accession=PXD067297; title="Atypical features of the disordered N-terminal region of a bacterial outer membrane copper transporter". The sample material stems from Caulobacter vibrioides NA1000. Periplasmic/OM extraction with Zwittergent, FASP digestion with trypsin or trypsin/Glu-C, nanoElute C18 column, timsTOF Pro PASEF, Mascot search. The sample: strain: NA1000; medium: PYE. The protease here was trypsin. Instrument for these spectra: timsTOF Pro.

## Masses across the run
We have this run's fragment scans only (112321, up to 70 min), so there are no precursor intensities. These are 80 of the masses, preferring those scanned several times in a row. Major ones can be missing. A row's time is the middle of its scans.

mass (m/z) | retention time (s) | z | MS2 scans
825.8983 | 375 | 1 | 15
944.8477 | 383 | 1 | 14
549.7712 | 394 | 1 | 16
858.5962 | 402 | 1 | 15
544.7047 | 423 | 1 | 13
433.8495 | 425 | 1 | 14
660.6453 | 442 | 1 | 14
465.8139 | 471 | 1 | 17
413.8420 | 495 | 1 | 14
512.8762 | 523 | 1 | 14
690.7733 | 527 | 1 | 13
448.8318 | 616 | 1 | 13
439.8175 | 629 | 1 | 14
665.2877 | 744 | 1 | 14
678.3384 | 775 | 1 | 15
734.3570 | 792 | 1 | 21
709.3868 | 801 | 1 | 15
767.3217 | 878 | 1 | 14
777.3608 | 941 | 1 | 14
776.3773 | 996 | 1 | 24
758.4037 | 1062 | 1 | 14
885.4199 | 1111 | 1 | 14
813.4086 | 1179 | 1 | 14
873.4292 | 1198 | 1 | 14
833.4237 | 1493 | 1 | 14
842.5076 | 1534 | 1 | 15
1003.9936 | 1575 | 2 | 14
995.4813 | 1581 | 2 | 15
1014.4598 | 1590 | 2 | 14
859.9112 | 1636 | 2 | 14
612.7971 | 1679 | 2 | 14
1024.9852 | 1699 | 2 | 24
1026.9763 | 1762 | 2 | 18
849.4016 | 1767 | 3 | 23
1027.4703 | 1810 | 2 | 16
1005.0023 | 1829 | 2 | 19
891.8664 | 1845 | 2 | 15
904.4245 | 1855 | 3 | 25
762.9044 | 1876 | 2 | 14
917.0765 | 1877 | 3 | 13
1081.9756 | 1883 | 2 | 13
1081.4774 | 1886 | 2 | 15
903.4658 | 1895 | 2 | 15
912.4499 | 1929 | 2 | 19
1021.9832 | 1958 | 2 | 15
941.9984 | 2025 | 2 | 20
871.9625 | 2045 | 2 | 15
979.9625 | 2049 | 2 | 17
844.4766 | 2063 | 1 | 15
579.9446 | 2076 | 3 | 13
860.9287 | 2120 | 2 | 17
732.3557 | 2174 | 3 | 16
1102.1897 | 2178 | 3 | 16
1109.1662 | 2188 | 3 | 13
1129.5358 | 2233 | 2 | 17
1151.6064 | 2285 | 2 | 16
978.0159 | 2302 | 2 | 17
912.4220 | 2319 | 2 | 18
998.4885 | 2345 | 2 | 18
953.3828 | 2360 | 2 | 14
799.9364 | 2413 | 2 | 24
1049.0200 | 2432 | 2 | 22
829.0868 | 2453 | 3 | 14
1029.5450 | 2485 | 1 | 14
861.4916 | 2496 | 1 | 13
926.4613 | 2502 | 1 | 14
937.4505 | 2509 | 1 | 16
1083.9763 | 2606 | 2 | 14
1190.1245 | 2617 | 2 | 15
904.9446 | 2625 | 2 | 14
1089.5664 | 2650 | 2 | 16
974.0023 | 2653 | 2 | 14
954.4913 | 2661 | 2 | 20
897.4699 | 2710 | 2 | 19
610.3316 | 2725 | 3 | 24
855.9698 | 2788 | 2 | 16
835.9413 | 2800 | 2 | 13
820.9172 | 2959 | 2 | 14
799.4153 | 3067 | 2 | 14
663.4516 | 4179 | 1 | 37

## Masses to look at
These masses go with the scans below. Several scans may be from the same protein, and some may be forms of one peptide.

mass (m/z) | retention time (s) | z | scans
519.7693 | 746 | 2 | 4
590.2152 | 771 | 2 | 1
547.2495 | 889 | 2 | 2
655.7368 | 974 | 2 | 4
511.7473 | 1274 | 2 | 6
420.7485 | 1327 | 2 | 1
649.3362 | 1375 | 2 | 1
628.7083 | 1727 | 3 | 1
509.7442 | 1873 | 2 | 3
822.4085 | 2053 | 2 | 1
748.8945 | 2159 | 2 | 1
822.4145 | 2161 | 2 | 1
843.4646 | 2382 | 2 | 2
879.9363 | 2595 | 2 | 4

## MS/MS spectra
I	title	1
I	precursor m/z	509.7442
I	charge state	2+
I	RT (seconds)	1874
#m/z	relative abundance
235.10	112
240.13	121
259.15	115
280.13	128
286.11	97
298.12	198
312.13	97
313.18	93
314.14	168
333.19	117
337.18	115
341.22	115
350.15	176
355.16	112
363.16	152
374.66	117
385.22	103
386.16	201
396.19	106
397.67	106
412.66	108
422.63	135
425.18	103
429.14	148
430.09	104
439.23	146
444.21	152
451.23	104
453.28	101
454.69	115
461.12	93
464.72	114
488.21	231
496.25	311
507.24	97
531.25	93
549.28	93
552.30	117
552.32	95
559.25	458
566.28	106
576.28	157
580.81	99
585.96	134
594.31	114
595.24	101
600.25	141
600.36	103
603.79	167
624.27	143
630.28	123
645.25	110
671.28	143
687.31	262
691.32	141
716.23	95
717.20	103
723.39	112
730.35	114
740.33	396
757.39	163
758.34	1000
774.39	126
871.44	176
What each peak is:
488.21 → b5
559.25 → b6
687.31 → b7
758.34 → b8
871.44 → b9
740.33 → b8-H2O
235.10 → a2
531.25 → a6
730.35 → a8
439.23 → PAAQA internal
552.32 → PAAQAI internal
Top candidate: DFGPAAQAIE
How sure: 0.95
Protein: PiuB-related membrane protein (CCNA_03616, A0A0H3CDU1)

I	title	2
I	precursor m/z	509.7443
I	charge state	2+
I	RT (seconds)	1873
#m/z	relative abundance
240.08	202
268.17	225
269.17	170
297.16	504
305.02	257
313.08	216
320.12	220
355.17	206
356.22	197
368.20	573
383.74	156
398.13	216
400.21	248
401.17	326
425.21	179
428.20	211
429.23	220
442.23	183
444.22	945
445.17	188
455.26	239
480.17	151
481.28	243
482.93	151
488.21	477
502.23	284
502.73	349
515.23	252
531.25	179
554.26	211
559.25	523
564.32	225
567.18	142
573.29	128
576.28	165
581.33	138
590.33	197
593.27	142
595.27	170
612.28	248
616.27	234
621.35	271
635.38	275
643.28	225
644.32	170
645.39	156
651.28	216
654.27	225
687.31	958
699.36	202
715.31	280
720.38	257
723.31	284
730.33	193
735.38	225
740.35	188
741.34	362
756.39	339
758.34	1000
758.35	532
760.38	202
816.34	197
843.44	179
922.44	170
Same precursor as scan 1 and at about the same time. The peaks in common include scan 1's b5, b6, b7 and b8.
What each peak is:
699.36 → y7
756.39 → y8
320.12 → b3
488.21 → b5
559.25 → b6
687.31 → b7
758.34 → b8
442.23 → y4-H2O
740.35 → b8-H2O
531.25 → a6
368.20 → PAAQ internal
Top candidate: DFGPAAQAIE
How sure: 0.99
Protein: PiuB-related membrane protein (CCNA_03616, A0A0H3CDU1)

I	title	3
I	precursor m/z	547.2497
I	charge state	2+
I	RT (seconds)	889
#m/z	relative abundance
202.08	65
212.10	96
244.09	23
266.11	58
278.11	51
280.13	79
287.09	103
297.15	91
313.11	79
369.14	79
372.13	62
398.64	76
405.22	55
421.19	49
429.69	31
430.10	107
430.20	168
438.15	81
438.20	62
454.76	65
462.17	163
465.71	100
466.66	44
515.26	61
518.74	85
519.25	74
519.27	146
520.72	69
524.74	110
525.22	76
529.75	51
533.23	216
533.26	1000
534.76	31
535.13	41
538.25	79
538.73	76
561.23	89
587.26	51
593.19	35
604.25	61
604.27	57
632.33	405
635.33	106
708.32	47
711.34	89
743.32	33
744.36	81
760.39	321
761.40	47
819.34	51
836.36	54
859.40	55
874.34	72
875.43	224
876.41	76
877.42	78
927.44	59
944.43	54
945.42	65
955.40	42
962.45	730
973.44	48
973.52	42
What each peak is:
533.26 → y4
632.33 → y5
760.39 → y6
875.43 → y7
962.45 → y8
462.17 → b4
561.23 → b5
515.26 → y4-H2O
429.69 → y7-NH3++
944.43 → y8-H2O
945.42 → y8-NH3
538.25 → parent-H2O++
538.73 → parent-NH3++
244.09 → DQ internal
Top candidate: MSDQVEQTR
How sure: 0.99
Protein: PiuB-related membrane protein (CCNA_03616, A0A0H3CDU1)

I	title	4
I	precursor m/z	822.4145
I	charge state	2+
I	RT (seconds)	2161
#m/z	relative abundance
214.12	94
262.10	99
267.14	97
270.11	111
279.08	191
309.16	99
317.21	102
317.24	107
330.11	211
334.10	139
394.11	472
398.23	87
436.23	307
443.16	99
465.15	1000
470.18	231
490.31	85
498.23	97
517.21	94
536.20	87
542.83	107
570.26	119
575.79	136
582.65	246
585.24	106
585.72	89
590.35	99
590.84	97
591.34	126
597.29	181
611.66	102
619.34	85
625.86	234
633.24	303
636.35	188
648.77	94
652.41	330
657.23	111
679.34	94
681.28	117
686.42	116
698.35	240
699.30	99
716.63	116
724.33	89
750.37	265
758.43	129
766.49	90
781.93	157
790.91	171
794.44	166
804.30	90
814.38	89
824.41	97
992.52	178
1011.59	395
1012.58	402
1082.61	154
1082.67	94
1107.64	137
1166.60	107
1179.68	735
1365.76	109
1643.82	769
What each peak is:
317.21 → y3
686.42 → y7
1011.59 → y10
1082.61 → y11
1179.68 → y12
625.86 → y13++
1365.76 → y14
279.08 → b2
394.11 → b3
465.15 → b4
633.24 → b6
330.11 → b3-CH4SO
1643.82 → parent
Top candidate: M(+15.99)MDAPAPLDANAIVAK
How sure: 0.55
Could also be: MM(+15.99)DAPAPLDANAIVAK - 0.25; something unlisted - 0.20
Protein: PiuB-related membrane protein (CCNA_03616, A0A0H3CDU1), if the peptide is right

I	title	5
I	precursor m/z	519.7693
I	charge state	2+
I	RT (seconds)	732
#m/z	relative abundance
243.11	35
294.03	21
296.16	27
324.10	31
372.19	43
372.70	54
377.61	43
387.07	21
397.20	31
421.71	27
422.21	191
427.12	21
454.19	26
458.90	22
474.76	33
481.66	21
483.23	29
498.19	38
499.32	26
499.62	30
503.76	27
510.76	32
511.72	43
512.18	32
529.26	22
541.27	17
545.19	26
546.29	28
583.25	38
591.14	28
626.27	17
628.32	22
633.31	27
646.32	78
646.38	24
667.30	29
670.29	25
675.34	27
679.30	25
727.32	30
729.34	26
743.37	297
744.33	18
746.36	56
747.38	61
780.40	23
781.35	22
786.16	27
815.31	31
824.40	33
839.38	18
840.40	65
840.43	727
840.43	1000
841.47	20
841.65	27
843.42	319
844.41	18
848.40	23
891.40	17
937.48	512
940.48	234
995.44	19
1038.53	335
What each peak is:
646.32 → y7
743.37 → y8
372.19 → y8++
840.43 → y9
937.48 → y10
296.16 → b3
628.32 → y7-H2O
510.76 → parent-H2O++
1038.53 → parent
Top candidate: TPPPSGAQGAR
How sure: 0.90
Protein: PiuB-related membrane protein (CCNA_03616, A0A0H3CDU1)

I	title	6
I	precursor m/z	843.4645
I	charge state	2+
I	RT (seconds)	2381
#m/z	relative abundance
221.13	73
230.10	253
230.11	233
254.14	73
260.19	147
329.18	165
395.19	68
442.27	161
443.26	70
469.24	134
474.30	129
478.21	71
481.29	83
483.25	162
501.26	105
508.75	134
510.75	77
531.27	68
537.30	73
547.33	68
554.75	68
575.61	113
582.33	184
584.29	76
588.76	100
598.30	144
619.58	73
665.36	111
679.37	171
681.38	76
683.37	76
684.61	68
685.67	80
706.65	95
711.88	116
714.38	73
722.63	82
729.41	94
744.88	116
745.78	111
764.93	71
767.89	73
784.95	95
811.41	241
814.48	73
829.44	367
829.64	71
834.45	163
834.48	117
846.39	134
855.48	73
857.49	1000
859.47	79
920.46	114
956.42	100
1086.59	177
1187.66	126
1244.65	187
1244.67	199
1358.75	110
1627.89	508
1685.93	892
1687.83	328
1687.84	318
What each peak is:
260.19 → y2
547.33 → y5
857.49 → y9
1086.59 → y11
1187.66 → y12
1244.67 → y13
679.37 → y14++
230.11 → b3
442.27 → b5
829.44 → b9
582.33 → b7-H2O
683.37 → b8-H2O
834.45 → parent-H2O++
1685.93 → parent
Top candidate: TGAVLGTTQPGGVMGVIK
How sure: 0.90
Protein: PiuB-related membrane protein (CCNA_03616, A0A0H3CDU1)

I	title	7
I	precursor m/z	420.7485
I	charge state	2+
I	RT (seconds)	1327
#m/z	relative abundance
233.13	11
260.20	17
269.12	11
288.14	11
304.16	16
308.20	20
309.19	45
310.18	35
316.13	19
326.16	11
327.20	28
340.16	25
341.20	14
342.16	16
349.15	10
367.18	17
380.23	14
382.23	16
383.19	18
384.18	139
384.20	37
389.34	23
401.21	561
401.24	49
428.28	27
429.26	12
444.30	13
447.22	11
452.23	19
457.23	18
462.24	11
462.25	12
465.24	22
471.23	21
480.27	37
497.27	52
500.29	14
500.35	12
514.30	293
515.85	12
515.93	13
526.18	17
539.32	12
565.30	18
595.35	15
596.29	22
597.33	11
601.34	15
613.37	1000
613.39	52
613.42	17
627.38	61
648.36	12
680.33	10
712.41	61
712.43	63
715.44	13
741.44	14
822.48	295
What each peak is:
304.16 → y2
401.21 → y3
514.30 → y4
613.37 → y5
712.43 → y6
327.20 → b3
384.18 → y3-NH3
497.27 → y4-NH3
309.19 → b3-H2O
310.18 → b3-NH3
648.36 → b6-H2O
Top candidate: QVVIPER
How sure: 0.99
Protein: PiuB-related membrane protein (CCNA_03616, A0A0H3CDU1)

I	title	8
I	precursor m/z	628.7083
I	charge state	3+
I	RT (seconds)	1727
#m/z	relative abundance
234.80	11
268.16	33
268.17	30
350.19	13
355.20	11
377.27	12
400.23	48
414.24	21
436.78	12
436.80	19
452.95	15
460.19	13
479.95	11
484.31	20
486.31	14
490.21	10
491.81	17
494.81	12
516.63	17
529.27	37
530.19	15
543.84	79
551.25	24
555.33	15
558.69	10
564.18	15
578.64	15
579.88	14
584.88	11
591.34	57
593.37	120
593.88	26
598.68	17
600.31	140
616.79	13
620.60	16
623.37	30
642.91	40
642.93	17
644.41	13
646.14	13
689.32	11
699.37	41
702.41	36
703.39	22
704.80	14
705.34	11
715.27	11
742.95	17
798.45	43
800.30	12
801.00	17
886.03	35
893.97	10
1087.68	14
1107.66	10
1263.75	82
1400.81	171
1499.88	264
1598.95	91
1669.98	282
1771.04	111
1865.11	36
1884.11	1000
What each peak is:
400.23 → y4
529.27 → y5
600.31 → y6
699.37 → y7
350.19 → y7++
798.45 → y8
1107.66 → y11
1263.75 → y12
1400.81 → y13
1499.88 → y14
1598.95 → y15
1669.98 → y16
1771.04 → y17
886.03 → y17++
484.31 → b5
543.84 → b10++
593.37 → b11++
642.91 → b12++
742.95 → b14++
623.37 → y12-H2O++
268.16 → b3-H2O
1884.11 → parent
Top candidate: LTAVVHRPLVVVAEGPAR
How sure: 0.99
Protein: PiuB-related membrane protein (CCNA_03616, A0A0H3CDU1)

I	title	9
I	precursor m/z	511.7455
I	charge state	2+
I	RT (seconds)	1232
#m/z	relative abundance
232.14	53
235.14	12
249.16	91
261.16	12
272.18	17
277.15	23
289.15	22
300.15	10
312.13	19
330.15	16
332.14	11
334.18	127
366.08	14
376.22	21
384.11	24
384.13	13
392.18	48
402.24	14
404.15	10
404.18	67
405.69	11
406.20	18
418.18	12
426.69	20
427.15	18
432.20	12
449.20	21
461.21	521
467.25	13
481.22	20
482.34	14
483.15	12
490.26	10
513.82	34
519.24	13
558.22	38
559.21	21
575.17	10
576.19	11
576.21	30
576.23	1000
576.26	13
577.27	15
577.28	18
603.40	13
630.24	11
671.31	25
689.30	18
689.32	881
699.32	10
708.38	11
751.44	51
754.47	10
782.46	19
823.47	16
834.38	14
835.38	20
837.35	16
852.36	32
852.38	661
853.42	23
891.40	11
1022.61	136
What each peak is:
232.14 → y2
404.18 → y4
461.21 → y5
576.23 → y6
689.32 → y7
852.38 → y8
426.69 → y8++
334.18 → b3
558.22 → y6-H2O
559.21 → y6-NH3
671.31 → y7-H2O
834.38 → y8-H2O
418.18 → y8-NH3++
249.16 → YL-CO internal
277.15 → YL internal
376.22 → VYL internal
392.18 → YLD internal
Top candidate: AVYLDGGDGR
How sure: 0.99
Protein: PiuB-related membrane protein (CCNA_03616, A0A0H3CDU1)

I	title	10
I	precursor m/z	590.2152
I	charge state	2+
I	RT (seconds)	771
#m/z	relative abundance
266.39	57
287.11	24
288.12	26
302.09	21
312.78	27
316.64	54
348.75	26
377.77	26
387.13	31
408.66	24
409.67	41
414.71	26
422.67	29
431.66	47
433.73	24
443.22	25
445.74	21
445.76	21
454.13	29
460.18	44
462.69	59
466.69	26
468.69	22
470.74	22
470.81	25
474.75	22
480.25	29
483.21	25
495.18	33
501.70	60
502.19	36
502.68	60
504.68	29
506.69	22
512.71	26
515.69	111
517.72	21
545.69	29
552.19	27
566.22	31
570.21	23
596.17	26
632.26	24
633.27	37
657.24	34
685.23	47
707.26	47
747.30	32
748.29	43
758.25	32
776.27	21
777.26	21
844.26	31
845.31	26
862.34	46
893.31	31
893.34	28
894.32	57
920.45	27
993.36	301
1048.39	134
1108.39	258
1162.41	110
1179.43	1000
What each peak is:
287.11 → y2
316.64 → y5++
747.30 → y6
862.34 → y7
431.66 → y7++
993.36 → y8
1108.39 → y9
685.23 → b6
893.31 → b8
515.69 → b9++
422.67 → y7-H2O++
545.69 → y9-H2O++
506.69 → b9-H2O++
1179.43 → parent
Top candidate: ADMDDHAHHM
How sure: 0.99
Protein: PiuB-related membrane protein (CCNA_03616, A0A0H3CDU1)

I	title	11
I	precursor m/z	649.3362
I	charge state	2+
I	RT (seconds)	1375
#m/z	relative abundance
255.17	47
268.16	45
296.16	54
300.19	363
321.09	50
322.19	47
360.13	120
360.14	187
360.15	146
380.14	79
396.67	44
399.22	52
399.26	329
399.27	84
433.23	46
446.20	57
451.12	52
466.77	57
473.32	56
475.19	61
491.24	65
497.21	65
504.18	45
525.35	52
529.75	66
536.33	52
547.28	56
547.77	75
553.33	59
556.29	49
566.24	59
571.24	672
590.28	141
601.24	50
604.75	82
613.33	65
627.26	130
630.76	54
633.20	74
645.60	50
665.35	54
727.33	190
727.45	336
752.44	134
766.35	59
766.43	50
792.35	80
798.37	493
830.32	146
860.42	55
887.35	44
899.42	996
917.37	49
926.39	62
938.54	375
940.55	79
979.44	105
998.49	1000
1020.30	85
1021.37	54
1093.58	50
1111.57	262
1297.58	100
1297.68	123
What each peak is:
798.37 → y7
899.42 → y8
998.49 → y9
1111.57 → y10
556.29 → y10++
300.19 → b3
399.26 → b4
766.35 → b7
491.24 → y9-NH3++
547.28 → y10-H2O++
547.77 → y10-NH3++
1297.68 → parent
Top candidate: SVLVTVEAKGEK, carrying a calcium ion in place of two protons (+37.947 Da) at an undetermined site
How sure: 0.40
Could also be: something unlisted - 0.60
Protein: PiuB-related membrane protein (CCNA_03616, A0A0H3CDU1), if the peptide is right

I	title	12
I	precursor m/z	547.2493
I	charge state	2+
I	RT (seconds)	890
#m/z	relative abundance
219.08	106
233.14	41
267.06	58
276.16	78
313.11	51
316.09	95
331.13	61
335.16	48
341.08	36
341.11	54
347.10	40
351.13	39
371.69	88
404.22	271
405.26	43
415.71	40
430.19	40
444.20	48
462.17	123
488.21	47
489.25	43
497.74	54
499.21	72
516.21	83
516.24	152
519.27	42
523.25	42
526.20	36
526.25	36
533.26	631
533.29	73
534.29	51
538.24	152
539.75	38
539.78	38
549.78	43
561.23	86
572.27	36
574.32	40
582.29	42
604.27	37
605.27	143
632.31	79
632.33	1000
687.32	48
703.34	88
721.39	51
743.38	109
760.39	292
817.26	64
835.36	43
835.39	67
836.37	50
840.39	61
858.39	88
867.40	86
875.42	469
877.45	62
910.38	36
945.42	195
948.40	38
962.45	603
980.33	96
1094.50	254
The same precursor as scan 3 and at about the same time. Recurring here: that scan's b4, b5, y4, y5, y6, y7 and y8.
What each peak is:
276.16 → y2
404.22 → y3
533.26 → y4
632.33 → y5
760.39 → y6
875.42 → y7
962.45 → y8
219.08 → b2
462.17 → b4
561.23 → b5
516.24 → y4-NH3
743.38 → y6-NH3
371.69 → y6-H2O++
858.39 → y7-NH3
945.42 → y8-NH3
316.09 → b3-H2O
538.24 → parent-H2O++
430.19 → SDQV internal
Top candidate: MSDQVEQTR
How sure: 0.99
Protein: PiuB-related membrane protein (CCNA_03616, A0A0H3CDU1)

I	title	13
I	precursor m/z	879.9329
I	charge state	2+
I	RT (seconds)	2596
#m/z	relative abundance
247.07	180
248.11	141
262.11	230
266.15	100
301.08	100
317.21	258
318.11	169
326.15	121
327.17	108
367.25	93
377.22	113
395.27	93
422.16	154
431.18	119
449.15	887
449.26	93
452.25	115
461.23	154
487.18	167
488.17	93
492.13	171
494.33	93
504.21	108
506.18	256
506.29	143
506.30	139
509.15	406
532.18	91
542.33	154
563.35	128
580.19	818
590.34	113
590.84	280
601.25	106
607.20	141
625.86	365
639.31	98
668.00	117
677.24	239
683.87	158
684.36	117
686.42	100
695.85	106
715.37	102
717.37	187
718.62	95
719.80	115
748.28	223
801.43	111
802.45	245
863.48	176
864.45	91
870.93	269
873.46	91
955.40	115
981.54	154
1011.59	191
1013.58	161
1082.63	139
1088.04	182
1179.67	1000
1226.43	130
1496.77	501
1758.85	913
What each peak is:
317.21 → y3
686.42 → y7
1011.59 → y10
506.30 → y10++
1082.63 → y11
1179.67 → y12
590.34 → y12++
625.86 → y13++
1496.77 → y15
509.15 → b4
580.19 → b5
677.24 → b6
748.28 → b7
449.26 → y9-NH3++
870.93 → parent-H2O++
1758.85 → parent
266.15 → PAP internal
449.15 → MMDA internal
Top candidate: MMMDAPAPLDANAIVAK
How sure: 0.90
Protein: PiuB-related membrane protein (CCNA_03616, A0A0H3CDU1)

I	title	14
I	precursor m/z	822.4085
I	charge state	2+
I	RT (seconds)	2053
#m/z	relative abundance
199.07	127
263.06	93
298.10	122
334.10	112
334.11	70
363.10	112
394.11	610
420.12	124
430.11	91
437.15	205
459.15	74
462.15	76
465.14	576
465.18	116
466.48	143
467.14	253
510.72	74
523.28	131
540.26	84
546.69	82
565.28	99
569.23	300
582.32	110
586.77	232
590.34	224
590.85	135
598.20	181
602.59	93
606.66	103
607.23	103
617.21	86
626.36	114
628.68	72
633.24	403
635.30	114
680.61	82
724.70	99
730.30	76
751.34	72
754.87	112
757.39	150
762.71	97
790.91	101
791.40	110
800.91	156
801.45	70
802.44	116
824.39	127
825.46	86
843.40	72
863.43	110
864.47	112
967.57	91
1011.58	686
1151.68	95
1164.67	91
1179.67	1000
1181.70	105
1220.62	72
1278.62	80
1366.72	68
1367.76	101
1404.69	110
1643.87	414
What each peak is:
801.45 → y8
1011.58 → y10
1179.67 → y12
590.34 → y12++
394.11 → b3
465.14 → b4
633.24 → b6
730.30 → b7
437.15 → a4
Top candidate: M(+15.99)MDAPAPLDANAIVAK
How sure: 0.30
Could also be: MM(+15.99)DAPAPLDANAIVAK - 0.15; something unlisted - 0.55
Protein: PiuB-related membrane protein (CCNA_03616, A0A0H3CDU1), if the peptide is right

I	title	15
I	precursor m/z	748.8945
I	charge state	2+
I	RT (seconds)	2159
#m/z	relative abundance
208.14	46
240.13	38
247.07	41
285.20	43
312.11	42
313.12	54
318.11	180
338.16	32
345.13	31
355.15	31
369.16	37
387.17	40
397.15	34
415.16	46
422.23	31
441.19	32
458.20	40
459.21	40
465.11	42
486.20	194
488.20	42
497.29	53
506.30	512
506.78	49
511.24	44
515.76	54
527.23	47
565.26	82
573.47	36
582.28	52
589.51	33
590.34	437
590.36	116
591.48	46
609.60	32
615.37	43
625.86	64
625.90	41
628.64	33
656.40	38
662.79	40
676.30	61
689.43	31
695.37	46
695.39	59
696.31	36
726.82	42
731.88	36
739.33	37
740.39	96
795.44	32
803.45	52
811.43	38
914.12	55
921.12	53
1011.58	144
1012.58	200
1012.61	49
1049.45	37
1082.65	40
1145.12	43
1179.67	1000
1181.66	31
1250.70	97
Relative to scan 13, the neutral mass is about 262.08 Da lighter. The peaks in common include that scan's y10, y10++, y12, y12++ and y13++. Shifted by that mass: scan 13's b5 to 318.11 (b3 here), b6 to 415.16 (b4 here), b7 to 486.20 (b5 here).
What each peak is:
615.37 → y6
1011.58 → y10
506.30 → y10++
1179.67 → y12
590.34 → y12++
1250.70 → y13
625.86 → y13++
318.11 → b3
415.16 → b4
486.20 → b5
497.29 → y10-H2O++
397.15 → b4-H2O
1049.45 → b11-H2O
387.17 → a4
740.39 → parent-NH3++
240.13 → APA internal
582.28 → PLDANA internal
Top candidate: MDAPAPLDANAIVAK
How sure: 0.65
Could also be: something unlisted - 0.35
Protein: PiuB-related membrane protein (CCNA_03616, A0A0H3CDU1), if the peptide is right

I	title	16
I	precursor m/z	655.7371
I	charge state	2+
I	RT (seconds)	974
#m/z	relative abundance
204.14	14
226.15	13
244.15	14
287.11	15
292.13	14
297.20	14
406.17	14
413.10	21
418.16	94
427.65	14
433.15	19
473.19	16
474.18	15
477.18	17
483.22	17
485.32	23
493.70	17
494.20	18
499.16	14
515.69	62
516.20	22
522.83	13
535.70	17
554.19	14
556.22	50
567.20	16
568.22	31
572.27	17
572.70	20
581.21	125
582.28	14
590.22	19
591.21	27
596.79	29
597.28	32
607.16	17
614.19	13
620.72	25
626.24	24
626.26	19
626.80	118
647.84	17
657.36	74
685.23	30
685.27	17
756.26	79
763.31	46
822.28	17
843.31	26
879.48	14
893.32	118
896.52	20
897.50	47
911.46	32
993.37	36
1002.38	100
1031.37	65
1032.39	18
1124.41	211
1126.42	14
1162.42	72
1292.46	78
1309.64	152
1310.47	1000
Against scan 10, this peptide measures about 131.04 Da heavier. Shared peaks include scan 10's b6, b8 and b9++. Moved by the same mass: scan 10's y2 to 418.16 (y3 here), y7 to 993.37 (y8 here), y8 to 1124.41 (y9 here).
What each peak is:
418.16 → y3
626.26 → y5
763.31 → y6
993.37 → y8
1124.41 → y9
685.23 → b6
756.26 → b7
893.32 → b8
515.69 → b9++
581.21 → b10++
1310.47 → parent
406.17 → HHM internal
483.22 → HAHH internal
499.16 → MDDH internal
Top candidate: ADMDDHAHHMM
How sure: 0.99
Protein: PiuB-related membrane protein (CCNA_03616, A0A0H3CDU1)

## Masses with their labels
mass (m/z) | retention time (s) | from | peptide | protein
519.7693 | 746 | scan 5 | TPPPSGAQGAR | PiuB-related membrane protein (A0A0H3CDU1)
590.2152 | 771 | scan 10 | ADMDDHAHHM | PiuB-related membrane protein (A0A0H3CDU1)
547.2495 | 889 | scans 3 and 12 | MSDQVEQTR | PiuB-related membrane protein (A0A0H3CDU1)
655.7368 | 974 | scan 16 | ADMDDHAHHMM | PiuB-related membrane protein (A0A0H3CDU1)
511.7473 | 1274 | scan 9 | AVYLDGGDGR | PiuB-related membrane protein (A0A0H3CDU1)
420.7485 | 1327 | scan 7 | QVVIPER | PiuB-related membrane protein (A0A0H3CDU1)
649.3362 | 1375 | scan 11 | SVLVTVEAKGEK with a calcium ion in place of two protons (+37.947 Da); the site is not settled (only a guess) | PiuB-related membrane protein (A0A0H3CDU1), if the peptide is right
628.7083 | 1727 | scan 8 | LTAVVHRPLVVVAEGPAR | PiuB-related membrane protein (A0A0H3CDU1)
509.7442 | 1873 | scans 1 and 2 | DFGPAAQAIE | PiuB-related membrane protein (A0A0H3CDU1)
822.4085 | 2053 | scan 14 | M(+15.99)MDAPAPLDANAIVAK (only a guess) | PiuB-related membrane protein (A0A0H3CDU1), if the peptide is right
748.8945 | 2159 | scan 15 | MDAPAPLDANAIVAK (uncertain) | PiuB-related membrane protein (A0A0H3CDU1), if the peptide is right
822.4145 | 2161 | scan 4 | M(+15.99)MDAPAPLDANAIVAK (uncertain) | PiuB-related membrane protein (A0A0H3CDU1), if the peptide is right
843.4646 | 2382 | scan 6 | TGAVLGTTQPGGVMGVIK | PiuB-related membrane protein (A0A0H3CDU1)
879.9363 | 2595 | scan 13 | MMMDAPAPLDANAIVAK | PiuB-related membrane protein (A0A0H3CDU1)

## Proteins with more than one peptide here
- Scans 1, 2, 3, 5, 6, 7, 8, 9, 10, 12, 13 and 16: 10 peptides of PiuB-related membrane protein (CCNA_03616, A0A0H3CDU1). These scans cover residues 51-68, 88-94, 118-135, 265-302, 329-347 and 356-365 of its 470 residues. Scans 4, 11, 14 and 15 may belong here too.